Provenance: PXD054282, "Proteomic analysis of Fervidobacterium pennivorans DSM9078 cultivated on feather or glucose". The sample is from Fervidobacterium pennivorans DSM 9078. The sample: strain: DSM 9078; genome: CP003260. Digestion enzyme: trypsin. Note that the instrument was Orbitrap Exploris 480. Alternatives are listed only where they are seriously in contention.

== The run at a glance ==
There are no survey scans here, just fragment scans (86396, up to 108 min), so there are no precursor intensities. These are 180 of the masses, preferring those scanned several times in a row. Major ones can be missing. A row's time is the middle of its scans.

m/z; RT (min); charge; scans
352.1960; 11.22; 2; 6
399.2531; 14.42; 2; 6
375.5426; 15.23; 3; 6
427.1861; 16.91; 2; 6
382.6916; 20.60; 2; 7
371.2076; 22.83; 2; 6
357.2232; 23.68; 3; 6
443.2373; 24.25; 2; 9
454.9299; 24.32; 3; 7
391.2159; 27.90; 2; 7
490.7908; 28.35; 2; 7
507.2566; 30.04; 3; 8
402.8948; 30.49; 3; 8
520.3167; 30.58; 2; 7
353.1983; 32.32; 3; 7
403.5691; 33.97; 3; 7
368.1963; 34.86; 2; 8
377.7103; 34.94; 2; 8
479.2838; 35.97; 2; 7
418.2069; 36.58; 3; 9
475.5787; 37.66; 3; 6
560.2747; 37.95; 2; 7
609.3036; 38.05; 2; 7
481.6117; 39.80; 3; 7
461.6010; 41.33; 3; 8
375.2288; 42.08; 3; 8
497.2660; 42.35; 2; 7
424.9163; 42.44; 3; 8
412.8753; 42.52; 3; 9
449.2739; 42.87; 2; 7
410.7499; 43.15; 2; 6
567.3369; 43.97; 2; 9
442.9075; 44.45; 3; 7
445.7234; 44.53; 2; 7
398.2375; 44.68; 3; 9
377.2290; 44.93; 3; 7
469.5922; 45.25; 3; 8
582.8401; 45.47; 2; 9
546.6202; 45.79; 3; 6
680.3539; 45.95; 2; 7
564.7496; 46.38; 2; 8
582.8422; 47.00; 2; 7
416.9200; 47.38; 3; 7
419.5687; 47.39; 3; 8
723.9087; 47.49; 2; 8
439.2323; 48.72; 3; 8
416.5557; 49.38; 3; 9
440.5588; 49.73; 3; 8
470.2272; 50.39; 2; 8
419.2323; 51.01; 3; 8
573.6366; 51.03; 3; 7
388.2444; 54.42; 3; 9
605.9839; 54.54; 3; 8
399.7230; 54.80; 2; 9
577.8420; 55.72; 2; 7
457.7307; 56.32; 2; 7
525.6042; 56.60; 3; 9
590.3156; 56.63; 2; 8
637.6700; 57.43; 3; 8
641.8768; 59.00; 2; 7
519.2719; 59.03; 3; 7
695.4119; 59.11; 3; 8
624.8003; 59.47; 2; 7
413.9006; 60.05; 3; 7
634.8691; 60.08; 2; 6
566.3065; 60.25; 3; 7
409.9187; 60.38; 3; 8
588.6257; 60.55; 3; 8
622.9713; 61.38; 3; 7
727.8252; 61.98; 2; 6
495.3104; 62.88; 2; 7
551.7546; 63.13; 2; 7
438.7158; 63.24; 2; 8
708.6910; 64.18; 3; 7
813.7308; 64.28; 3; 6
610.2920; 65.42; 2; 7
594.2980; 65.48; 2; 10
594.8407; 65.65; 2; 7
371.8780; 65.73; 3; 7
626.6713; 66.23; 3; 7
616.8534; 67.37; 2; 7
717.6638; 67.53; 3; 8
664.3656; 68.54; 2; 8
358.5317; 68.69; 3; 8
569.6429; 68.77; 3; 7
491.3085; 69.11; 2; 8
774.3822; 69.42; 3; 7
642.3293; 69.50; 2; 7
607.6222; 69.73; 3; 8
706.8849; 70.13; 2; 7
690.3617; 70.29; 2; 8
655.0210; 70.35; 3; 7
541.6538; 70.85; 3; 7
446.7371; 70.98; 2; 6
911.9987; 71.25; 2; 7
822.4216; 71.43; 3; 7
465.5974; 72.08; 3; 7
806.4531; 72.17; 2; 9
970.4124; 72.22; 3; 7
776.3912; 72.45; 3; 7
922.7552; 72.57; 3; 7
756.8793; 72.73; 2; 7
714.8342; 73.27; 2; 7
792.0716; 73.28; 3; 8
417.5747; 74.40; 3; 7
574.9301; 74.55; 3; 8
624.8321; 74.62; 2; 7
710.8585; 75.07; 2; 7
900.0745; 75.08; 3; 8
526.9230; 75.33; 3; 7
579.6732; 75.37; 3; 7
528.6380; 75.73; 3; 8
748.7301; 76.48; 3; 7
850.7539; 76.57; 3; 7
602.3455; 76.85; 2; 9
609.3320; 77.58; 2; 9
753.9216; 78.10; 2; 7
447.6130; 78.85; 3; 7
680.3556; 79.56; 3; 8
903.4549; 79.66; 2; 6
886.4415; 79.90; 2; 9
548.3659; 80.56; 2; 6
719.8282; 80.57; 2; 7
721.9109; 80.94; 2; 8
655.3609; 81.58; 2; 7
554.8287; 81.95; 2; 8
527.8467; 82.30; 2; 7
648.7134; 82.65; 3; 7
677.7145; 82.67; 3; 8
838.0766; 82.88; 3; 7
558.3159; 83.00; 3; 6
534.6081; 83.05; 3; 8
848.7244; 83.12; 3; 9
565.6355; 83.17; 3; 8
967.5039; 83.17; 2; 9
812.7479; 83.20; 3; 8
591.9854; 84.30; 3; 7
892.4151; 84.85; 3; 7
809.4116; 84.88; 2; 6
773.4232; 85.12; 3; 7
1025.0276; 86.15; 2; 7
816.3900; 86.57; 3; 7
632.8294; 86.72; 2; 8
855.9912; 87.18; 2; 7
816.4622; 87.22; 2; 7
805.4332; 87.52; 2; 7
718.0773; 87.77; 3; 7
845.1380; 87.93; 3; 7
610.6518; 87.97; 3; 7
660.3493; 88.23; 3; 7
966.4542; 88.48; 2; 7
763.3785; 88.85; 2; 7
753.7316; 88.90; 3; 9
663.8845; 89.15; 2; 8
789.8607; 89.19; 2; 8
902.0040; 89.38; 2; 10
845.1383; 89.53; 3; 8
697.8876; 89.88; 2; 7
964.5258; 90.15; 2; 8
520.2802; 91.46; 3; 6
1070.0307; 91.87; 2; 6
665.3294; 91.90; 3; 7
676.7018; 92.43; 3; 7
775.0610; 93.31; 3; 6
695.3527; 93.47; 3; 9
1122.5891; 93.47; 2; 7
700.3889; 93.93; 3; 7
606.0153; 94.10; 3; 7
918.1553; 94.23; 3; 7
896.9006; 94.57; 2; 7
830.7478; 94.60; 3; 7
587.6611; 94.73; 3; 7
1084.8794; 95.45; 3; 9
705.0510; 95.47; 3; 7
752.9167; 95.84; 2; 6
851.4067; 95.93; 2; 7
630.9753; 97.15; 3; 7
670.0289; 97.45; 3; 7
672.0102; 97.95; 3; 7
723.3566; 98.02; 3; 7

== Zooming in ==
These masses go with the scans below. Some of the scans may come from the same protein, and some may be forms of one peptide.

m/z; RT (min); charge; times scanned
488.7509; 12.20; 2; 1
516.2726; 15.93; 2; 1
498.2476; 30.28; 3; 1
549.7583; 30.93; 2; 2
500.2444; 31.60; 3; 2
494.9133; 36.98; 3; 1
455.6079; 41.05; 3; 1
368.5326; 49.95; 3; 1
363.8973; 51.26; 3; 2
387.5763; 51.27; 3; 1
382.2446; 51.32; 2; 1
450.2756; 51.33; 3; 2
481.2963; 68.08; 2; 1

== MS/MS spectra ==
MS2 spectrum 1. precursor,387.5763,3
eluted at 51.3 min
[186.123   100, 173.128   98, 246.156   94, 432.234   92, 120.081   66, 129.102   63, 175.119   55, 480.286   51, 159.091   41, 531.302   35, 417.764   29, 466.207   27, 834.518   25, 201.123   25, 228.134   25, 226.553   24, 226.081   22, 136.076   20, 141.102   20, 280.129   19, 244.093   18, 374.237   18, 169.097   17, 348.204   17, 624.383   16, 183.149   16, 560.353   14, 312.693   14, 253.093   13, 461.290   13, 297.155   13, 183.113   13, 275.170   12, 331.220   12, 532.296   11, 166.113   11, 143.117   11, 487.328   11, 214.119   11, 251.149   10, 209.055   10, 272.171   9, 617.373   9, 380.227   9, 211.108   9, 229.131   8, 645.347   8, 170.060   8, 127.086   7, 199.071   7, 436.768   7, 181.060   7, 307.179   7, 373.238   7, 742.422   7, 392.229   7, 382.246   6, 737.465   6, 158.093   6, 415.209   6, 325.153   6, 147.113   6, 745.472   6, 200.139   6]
Top candidate: INVPLHIVGKA
Confidence: 90%
Other possibilities: none close
Source protein: Large ribosomal subunit protein bL25 (rplY, H9UBV0)
Ions assigned: 417.764 y8++, 834.518 y8, 201.123 y2-NH3, 228.134 b2, 374.237 y4, 624.383 y6, 312.693 y6++, 275.170 y3, 487.328 y5, 211.108 b2-NH3, 737.465 y7, 200.139 a2

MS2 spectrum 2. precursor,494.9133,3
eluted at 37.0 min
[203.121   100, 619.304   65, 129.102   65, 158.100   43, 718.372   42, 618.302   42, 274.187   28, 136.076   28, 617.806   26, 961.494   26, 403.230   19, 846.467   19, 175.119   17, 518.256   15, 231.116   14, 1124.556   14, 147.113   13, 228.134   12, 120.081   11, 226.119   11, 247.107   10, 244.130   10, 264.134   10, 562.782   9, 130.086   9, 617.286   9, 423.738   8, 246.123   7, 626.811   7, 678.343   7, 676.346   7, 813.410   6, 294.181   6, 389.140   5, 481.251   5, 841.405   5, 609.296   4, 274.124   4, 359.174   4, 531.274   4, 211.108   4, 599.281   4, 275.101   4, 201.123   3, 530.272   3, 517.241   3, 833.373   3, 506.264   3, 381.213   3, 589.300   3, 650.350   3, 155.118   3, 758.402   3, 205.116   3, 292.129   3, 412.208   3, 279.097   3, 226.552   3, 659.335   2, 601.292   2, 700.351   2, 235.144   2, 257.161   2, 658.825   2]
Top candidate: MVQYDKVTDEVR
Confidence: 99%
Other possibilities: none close
Source protein: Large ribosomal subunit protein bL25 (rplY, H9UBV0)
Ions assigned: 203.121 a2, 619.304 y5, 718.372 y6, 618.302 y10-NH3++, 274.187 y2, 136.076 imm(Y), 617.806 y10-H2O++, 961.494 y8, 403.230 y3, 846.467 y7, 175.119 y1, 518.256 y4, 231.116 b2, 1124.556 y9, 228.134 int. VQ, 244.130 int. DK, 264.134 int. QY-CO, 562.782 y9++, 423.738 y7++, 626.811 y10++, 676.346 y11++, 481.251 y8++, 359.174 b3, 201.123 int. VT, 506.264 int. YDKV, 292.129 int. QY, 279.097 int. YD, 601.292 y5-H2O, 257.161 y2-NH3

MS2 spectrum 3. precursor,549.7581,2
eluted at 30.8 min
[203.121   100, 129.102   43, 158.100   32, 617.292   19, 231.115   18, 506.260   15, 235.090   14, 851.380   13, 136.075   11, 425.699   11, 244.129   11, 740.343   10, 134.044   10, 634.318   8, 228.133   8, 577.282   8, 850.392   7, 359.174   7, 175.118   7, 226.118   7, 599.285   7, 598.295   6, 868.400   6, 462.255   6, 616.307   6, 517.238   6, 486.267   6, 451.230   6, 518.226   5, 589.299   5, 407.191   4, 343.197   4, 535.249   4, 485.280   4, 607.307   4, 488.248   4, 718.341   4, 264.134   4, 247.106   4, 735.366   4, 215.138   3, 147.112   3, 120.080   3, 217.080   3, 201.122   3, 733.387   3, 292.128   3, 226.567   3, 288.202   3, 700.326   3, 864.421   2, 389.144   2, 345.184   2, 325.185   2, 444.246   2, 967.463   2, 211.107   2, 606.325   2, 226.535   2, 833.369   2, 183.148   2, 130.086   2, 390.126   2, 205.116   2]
Compared with scan 2, this peptide measures about 384.22 Da lighter. Recurring here: that scan's b2 and b3. Moved by the same mass: scan 2's y4 to 134.044 (y1 here), y5 to 235.090 (y2 here), y7 to 462.255 (y4 here), y8 to 577.282 (y5 here), y9 to 740.343 (y6 here).
Top candidate: MVQYDKVTD
Confidence: 99%
Other possibilities: none close
Source protein: Large ribosomal subunit protein bL25 (rplY, H9UBV0)
Ions assigned: 203.121 a2, 231.115 b2, 506.260 int. YDKV, 235.090 y2, 851.380 y7-NH3, 136.075 imm(Y), 425.699 y7-H2O++, 244.129 int. DK, 740.343 y6, 134.044 y1, 228.133 int. VQ, 577.282 y5, 850.392 y7-H2O, 359.174 b3, 868.400 y7, 462.255 y4, 407.191 int. YDK, 343.197 int. DKV, 535.249 int. QYDK, 264.134 int. QY-CO, 217.080 y2-H2O, 201.122 int. VT, 292.128 int. QY, 864.421 b7, 444.246 y4-H2O, 967.463 y8

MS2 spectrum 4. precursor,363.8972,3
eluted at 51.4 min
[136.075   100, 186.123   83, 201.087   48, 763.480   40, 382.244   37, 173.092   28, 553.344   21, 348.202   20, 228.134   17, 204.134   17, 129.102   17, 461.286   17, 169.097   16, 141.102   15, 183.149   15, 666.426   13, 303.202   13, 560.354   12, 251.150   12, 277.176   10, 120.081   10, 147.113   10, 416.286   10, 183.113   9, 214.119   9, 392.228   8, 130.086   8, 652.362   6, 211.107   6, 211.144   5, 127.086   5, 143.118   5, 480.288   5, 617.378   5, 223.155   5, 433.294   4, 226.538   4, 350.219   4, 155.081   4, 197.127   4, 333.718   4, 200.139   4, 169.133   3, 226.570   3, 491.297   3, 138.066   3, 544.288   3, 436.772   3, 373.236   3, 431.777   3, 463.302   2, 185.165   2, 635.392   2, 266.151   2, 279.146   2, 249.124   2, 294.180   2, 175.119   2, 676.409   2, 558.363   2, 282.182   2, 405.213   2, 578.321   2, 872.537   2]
Against scan 1, this peptide measures about 71.04 Da lighter. The peaks in common include that scan's b2. Shifted by that mass, divided by the ion's charge: scan 1's y3 to 204.134 (y2 here), y4 to 303.202 (y3 here), y5 to 416.286 (y4 here), y6 to 553.344 (y5 here), y6++ to 277.176 (y5++ here).
Top candidate: INVPLHIVGK
Confidence: 99%
Other possibilities: none close
Source protein: Large ribosomal subunit protein bL25 (rplY, H9UBV0)
Ions assigned: 186.123 y2-H2O, 763.480 y7, 382.244 y7++, 553.344 y5, 348.202 int. PLH, 228.134 b2, 204.134 y2, 129.102 y1-H2O, 461.286 int. PLHI, 666.426 y6, 303.202 y3, 560.354 int. PLHIV, 277.176 y5++, 147.113 y1, 416.286 y4, 130.086 y1-NH3, 211.107 b2-NH3, 480.288 y9-NH3++, 617.378 int. PLHIVG, 350.219 int. HIV, 333.718 y6++, 200.139 a2, 431.777 y8++, 463.302 int. LHIV

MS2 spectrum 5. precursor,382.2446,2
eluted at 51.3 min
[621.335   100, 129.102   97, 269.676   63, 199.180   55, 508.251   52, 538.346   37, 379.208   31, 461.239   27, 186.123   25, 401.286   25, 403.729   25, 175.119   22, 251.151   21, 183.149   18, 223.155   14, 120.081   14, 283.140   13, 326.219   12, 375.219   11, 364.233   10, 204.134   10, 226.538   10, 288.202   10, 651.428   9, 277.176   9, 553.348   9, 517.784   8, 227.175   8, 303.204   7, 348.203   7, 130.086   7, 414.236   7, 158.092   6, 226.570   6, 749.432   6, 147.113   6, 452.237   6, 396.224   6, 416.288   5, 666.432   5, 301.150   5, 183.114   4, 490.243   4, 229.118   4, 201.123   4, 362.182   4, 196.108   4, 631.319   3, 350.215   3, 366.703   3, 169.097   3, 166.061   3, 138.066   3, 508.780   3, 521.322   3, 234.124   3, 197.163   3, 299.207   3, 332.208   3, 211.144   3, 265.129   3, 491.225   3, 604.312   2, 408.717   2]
Relative to scan 4, this peptide measures about 326.20 Da lighter. Recurring here: that scan's y1, y2, y3, y4, y5, y5++ and y6.
Top candidate: PLHIVGK
Confidence: 90%
Other possibilities: none close
Source protein: Large ribosomal subunit protein bL25 (rplY, H9UBV0)
Ions assigned: 129.102 y1-H2O, 186.123 y2-H2O, 183.149 a2, 204.134 y2, 277.176 y5++, 553.348 y5, 303.204 y3, 348.203 b3, 130.086 y1-NH3, 147.113 y1, 416.288 y4, 666.432 y6, 211.144 b2

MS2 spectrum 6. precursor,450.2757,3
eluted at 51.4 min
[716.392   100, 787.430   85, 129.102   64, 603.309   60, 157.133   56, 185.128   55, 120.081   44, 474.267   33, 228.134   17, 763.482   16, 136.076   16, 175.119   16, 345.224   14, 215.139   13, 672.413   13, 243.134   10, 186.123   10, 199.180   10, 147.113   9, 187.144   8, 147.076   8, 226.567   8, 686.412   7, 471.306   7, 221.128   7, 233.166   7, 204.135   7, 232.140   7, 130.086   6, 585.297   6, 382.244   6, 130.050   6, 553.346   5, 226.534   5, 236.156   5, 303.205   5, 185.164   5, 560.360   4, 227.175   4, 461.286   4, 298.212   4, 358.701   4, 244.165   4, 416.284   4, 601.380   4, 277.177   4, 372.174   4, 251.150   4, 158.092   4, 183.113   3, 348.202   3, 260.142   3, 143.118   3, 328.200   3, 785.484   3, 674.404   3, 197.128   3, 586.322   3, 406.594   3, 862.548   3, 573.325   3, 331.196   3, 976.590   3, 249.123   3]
Against scan 4, the neutral mass is about 259.14 Da heavier. Recurring here: scan 4's y1, y2, y3, y4, y5, y5++, y7 and y7++.
Top candidate: MKINVPLHIVGK
Confidence: 90%
Other possibilities: none close
Source protein: Large ribosomal subunit protein bL25 (rplY, H9UBV0)
Ions assigned: 129.102 y1-H2O, 763.482 y7, 186.123 y2-H2O, 147.113 y1, 204.135 y2, 130.086 y1-NH3, 382.244 y7++, 553.346 y5, 303.205 y3, 416.284 y4, 277.177 y5++, 260.142 b2, 406.594 y11+++, 862.548 y8, 976.590 y9

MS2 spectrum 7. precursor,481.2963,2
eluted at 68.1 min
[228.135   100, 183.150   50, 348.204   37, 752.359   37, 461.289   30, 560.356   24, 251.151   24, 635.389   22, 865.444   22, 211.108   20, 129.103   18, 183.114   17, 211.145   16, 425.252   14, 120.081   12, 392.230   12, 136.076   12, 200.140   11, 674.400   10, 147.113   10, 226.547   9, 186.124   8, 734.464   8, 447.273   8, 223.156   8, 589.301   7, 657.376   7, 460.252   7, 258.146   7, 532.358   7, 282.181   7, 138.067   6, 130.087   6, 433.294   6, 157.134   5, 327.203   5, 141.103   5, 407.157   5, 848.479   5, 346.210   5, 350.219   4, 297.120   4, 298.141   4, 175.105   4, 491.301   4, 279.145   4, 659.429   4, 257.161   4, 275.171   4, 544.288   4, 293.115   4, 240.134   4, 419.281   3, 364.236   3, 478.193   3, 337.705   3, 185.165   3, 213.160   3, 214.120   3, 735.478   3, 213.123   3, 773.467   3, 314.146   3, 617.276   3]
Compared with scan 4, the neutral mass is about 128.09 Da lighter. Shared peaks include scan 4's b2. Shifted by that mass: scan 4's y5 to 425.252 (y4 here), y7 to 635.389 (y6 here).
Top candidate: INVPLHIVG
Confidence: 98%
Other possibilities: none close
Source protein: Large ribosomal subunit protein bL25 (rplY, H9UBV0)
Ions assigned: 228.135 b2, 348.204 int. PLH, 461.289 int. PLHI, 560.356 int. PLHIV, 635.389 y6, 211.108 b2-NH3, 425.252 y4, 200.140 a2, 674.400 b6, 734.464 y7, 447.273 int. VPLH, 657.376 b6-NH3, 327.203 b3, 350.219 int. HIV, 364.236 int. LHI, 337.705 b6++

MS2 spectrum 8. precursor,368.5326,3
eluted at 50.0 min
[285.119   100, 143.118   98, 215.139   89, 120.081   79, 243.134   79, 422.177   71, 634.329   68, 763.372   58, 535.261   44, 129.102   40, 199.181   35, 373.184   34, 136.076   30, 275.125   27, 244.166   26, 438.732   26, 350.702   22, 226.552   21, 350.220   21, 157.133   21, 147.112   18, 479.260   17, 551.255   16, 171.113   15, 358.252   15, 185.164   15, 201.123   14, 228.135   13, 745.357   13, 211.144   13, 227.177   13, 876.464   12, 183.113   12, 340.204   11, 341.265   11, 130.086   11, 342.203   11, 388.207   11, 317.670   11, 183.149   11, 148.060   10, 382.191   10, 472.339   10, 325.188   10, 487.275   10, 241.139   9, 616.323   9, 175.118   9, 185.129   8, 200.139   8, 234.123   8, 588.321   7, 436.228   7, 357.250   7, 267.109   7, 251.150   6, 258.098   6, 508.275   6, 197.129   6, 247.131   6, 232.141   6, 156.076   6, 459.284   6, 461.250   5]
Top candidate: GGILEVIHHE
Confidence: 50%
Other possibilities: GGILEVLHHE (50%)
Source protein: Large ribosomal subunit protein bL25 (rplY, H9UBV0)
Ions assigned, taking the likeliest candidate: 285.119 y2, 422.177 y3, 634.329 y5, 763.372 y6, 535.261 y4, 373.184 y6-H2O++, 438.732 y7++, 350.220 int. VIH, 479.260 int. EVIH, 228.135 b3, 745.357 y6-H2O, 876.464 y7, 342.203 int. LEV, 388.207 int. IHH, 317.670 y5++, 148.060 y1, 382.191 y6++, 487.275 int. VIHH, 616.323 y5-H2O, 200.139 a3, 267.109 y2-H2O

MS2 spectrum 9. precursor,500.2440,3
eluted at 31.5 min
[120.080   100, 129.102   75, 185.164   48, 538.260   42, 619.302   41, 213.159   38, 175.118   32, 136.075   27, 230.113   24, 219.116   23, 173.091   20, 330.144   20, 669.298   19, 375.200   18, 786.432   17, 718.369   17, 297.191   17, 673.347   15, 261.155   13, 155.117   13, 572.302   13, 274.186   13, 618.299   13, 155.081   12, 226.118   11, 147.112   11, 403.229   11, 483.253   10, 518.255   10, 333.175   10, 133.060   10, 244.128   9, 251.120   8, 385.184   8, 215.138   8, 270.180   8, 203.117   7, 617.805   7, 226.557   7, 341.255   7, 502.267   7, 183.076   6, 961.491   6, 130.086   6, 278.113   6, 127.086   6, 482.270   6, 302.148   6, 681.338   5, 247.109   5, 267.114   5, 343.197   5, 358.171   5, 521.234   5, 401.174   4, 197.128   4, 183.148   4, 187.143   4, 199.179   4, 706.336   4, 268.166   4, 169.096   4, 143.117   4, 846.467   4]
Against scan 2, this peptide measures about 15.99 Da heavier. Shared peaks include that scan's y1, y2, y3, y4, y5, y6, y7 and y8. Moved by the same mass: scan 2's b2 to 247.109.
Top candidate: M(+15.99)VQYDKVTDEVR
Confidence: 99%
Other possibilities: none close
Source protein: Large ribosomal subunit protein bL25 (rplY, H9UBV0)
Ions assigned: 619.302 y5, 175.118 y1, 136.075 imm(Y), 219.116 a2, 718.369 y6, 274.186 y2, 618.299 y10-NH3++, 403.229 y3, 518.255 y4, 251.120 y4-NH3++, 617.805 y10-H2O++, 961.491 y8, 247.109 b2, 343.197 int. DKV, 846.467 y7

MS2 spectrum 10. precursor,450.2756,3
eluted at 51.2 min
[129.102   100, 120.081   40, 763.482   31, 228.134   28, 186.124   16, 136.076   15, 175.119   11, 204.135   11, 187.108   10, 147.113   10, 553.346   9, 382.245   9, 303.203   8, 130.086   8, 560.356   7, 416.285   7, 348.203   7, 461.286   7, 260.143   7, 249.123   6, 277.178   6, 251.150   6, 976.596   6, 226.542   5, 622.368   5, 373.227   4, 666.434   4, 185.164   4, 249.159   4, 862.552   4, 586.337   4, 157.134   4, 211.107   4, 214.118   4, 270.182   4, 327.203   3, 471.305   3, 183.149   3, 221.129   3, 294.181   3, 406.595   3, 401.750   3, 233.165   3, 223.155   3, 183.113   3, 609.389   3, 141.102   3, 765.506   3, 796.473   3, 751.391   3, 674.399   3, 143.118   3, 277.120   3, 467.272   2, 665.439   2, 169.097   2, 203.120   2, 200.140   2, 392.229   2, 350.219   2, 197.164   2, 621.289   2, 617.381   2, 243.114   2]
The same precursor as scan 6 and at about the same time. Recurring here: scan 6's y4, y5, y5++, y7, y7++, y8, y9 and y11+++.
Top candidate: MKINVPLHIVGK
Confidence: 99%
Other possibilities: none close
Source protein: Large ribosomal subunit protein bL25 (rplY, H9UBV0)
Ions assigned: 129.102 y1-H2O, 763.482 y7, 186.124 y2-H2O, 204.135 y2, 187.108 y2-NH3, 147.113 y1, 553.346 y5, 382.245 y7++, 303.203 y3, 130.086 y1-NH3, 560.356 int. PLHIV, 416.285 y4, 348.203 int. PLH, 461.286 int. PLHI, 260.143 b2, 277.178 y5++, 976.596 y9, 373.227 b3, 666.434 y6, 862.552 y8, 586.337 b5, 270.182 int. IVG, 327.203 int. INV, 406.595 y11+++, 609.389 y11++, 796.473 b7, 467.272 b8++, 350.219 int. HIV, 617.381 int. PLHIVG, 243.114 b2-NH3

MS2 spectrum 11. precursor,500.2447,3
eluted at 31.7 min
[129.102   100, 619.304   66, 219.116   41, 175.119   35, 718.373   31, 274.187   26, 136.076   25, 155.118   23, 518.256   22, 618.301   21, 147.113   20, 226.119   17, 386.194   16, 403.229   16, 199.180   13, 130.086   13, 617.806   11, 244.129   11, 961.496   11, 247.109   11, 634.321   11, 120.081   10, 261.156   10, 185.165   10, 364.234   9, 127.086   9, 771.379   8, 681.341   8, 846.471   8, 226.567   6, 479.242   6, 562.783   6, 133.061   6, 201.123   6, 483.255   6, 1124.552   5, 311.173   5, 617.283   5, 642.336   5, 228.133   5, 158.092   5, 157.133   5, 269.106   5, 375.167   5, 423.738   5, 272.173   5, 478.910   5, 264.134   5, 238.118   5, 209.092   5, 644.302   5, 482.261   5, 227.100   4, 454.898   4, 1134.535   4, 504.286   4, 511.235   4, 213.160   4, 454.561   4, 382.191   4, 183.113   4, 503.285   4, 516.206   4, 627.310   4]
Same precursor as scan 9 and at about the same time. The peaks in common include that scan's y1, y2, y3, y4, y5, y6, y7 and y8.
Top candidate: M(+15.99)VQYDKVTDEVR
Confidence: 99%
Other possibilities: none close
Source protein: Large ribosomal subunit protein bL25 (rplY, H9UBV0)
Ions assigned: 619.304 y5, 219.116 a2, 175.119 y1, 718.373 y6, 274.187 y2, 136.076 imm(Y), 518.256 y4, 618.301 y10-NH3++, 403.229 y3, 617.806 y10-H2O++, 244.129 int. DK, 961.496 y8, 247.109 b2, 846.471 y7, 479.242 parent-CH4SO+++ isotope, 562.783 y9++, 201.123 int. VT, 1124.552 y9, 311.173 b3-CH4SO, 228.133 int. VQ, 158.092 y1-NH3, 375.167 b3, 423.738 y7++, 478.910 parent-CH4SO+++, 183.113 b2-CH4SO

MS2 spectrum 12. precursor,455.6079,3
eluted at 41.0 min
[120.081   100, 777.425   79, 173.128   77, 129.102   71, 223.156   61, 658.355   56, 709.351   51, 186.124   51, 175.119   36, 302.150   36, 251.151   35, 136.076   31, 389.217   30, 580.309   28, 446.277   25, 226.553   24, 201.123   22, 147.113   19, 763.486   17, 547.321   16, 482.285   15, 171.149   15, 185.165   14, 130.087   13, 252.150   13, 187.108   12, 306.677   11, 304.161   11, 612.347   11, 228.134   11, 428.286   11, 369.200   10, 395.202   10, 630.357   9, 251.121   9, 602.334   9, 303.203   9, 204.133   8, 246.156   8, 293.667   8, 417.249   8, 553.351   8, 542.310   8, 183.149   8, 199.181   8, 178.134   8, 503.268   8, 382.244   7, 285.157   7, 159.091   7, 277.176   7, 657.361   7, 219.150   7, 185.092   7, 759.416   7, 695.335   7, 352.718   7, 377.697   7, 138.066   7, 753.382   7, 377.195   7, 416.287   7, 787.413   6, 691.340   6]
Against scan 6, this peptide measures about 16.00 Da heavier. The peaks in common include scan 6's y1, y2, y3, y4, y5, y5++, y7 and y7++.
Top candidate: M(+15.99)KINVPLHIVGK
Confidence: 90%
Other possibilities: none close
Source protein: Large ribosomal subunit protein bL25 (rplY, H9UBV0)
Ions assigned: 129.102 y1-H2O, 186.124 y2-H2O, 389.217 b3, 147.113 y1, 763.486 y7, 130.087 y1-NH3, 187.108 y2-NH3, 602.334 b5, 303.203 y3, 204.133 y2, 553.351 y5, 503.268 b4, 382.244 y7++, 277.176 y5++, 416.287 y4

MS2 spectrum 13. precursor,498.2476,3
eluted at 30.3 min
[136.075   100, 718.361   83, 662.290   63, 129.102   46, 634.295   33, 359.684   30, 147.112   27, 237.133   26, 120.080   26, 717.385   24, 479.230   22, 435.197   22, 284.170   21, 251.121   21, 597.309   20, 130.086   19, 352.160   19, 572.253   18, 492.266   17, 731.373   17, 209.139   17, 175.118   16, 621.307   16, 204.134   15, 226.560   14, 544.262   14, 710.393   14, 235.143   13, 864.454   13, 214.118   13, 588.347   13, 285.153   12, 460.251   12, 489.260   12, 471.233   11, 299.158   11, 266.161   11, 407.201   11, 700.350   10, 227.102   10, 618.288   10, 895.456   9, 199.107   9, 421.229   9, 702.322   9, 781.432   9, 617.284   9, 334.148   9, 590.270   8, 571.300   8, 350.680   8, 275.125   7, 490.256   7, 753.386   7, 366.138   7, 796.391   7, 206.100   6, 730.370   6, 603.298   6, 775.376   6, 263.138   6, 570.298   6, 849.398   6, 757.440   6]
Top candidate: HVDFYIPEAHHK
Confidence: 99%
Other possibilities: none close
Source protein: Large ribosomal subunit protein bL25 (rplY, H9UBV0)
Ions assigned: 136.075 imm(Y), 718.361 y6, 662.290 b5, 129.102 y1-H2O, 634.295 a5, 359.684 y6++, 147.112 y1, 237.133 b2, 120.080 imm(F), 435.197 int. PEAH, 284.170 y2, 130.086 y1-NH3, 352.160 b3, 572.253 int. PEAHH, 492.266 y4, 209.139 a2, 621.307 y5, 266.161 y2-H2O, 700.350 y6-H2O, 227.102 int. PE, 199.107 int. PE-CO, 421.229 y3, 334.148 b3-H2O, 350.680 y6-H2O++, 275.125 int. HH, 603.298 y5-H2O, 775.376 b6

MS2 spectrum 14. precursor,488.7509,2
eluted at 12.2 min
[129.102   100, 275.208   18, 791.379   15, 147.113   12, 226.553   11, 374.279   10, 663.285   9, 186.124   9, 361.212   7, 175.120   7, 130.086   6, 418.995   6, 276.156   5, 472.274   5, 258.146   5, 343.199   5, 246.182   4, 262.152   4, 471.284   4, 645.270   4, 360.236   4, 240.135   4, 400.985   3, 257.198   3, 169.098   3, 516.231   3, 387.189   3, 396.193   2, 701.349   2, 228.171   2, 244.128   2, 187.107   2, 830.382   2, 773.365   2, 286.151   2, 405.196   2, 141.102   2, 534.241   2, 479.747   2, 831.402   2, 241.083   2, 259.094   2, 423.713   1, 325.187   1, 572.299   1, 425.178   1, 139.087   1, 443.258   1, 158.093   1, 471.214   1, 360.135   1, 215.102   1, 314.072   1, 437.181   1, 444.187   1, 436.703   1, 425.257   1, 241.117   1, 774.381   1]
Top candidate: GKKEEEEK
Confidence: 99%
Other possibilities: none close
Source protein: Large ribosomal subunit protein bL25 (rplY, H9UBV0)
Ions assigned: 129.102 y1-H2O, 791.379 y6, 147.113 y1, 663.285 y5, 186.124 b2, 130.086 y1-NH3, 276.156 y2, 258.146 y2-H2O, 645.270 y5-H2O, 169.098 b2-NH3, 516.231 y4-H2O, 387.189 y3-H2O, 396.193 y6++, 701.349 b6, 830.382 b7, 773.365 y6-H2O, 405.196 y3, 534.241 y4, 479.747 parent-H2O++, 572.299 b5, 443.258 b4

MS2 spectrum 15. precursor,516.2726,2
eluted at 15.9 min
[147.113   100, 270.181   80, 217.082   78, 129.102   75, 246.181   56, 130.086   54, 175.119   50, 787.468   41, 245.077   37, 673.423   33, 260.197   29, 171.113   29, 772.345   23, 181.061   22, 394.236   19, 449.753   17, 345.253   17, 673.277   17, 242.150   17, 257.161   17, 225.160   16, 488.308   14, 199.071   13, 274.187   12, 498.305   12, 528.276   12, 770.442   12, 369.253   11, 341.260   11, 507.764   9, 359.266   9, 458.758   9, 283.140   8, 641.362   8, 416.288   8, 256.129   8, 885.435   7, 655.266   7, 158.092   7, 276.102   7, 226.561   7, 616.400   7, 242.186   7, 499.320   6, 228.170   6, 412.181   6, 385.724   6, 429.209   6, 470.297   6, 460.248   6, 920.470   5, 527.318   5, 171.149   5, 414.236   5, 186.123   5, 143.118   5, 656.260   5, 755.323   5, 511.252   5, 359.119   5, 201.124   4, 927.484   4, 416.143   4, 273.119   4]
Top candidate: DENGKEVLK
Confidence: 99%
Other possibilities: none close
Source protein: Large ribosomal subunit protein bL25 (rplY, H9UBV0)
Ions assigned: 147.113 y1, 217.082 a2, 129.102 y1-H2O, 130.086 y1-NH3, 787.468 y7, 245.077 b2, 673.423 y6, 260.197 y2, 772.345 b7, 394.236 y7++, 449.753 y8-H2O++, 673.277 b6, 488.308 y4, 770.442 y7-NH3, 507.764 parent-NH3++, 359.266 y3, 458.758 y8++, 885.435 b8, 655.266 b6-H2O, 616.400 y5, 242.186 y2-H2O, 385.724 y7-NH3++, 429.209 int. ENGK, 470.297 y4-H2O, 414.236 int. GKEV, 186.123 int. GK, 656.260 b6-NH3, 755.323 b7-NH3, 359.119 b3, 416.143 b4

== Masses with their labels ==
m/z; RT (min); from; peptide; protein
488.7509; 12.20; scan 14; GKKEEEEK; rplY
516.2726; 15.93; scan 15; DENGKEVLK; rplY
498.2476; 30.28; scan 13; HVDFYIPEAHHK; rplY
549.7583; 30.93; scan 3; MVQYDKVTD; rplY
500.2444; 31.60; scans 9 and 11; M(+15.99)VQYDKVTDEVR; rplY
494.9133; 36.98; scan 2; MVQYDKVTDEVR; rplY
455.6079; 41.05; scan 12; M(+15.99)KINVPLHIVGK; rplY
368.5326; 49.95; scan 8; GGILEVIHHE (I or L uncertain); rplY
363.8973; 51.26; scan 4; INVPLHIVGK; rplY
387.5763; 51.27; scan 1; INVPLHIVGKA; rplY
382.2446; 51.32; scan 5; PLHIVGK; rplY
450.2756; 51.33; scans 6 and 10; MKINVPLHIVGK; rplY
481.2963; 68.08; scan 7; INVPLHIVG; rplY

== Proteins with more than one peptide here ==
- Scans 1, 2, 3, 4, 5, 6, 7, 8, 9, 10, 11, 12, 13, 14 and 15: 11 peptides of Large ribosomal subunit protein bL25 (rplY, H9UBV0). These scans cover residues 69-77, 84-120, 126-135 and 212-219 of its 219 residues.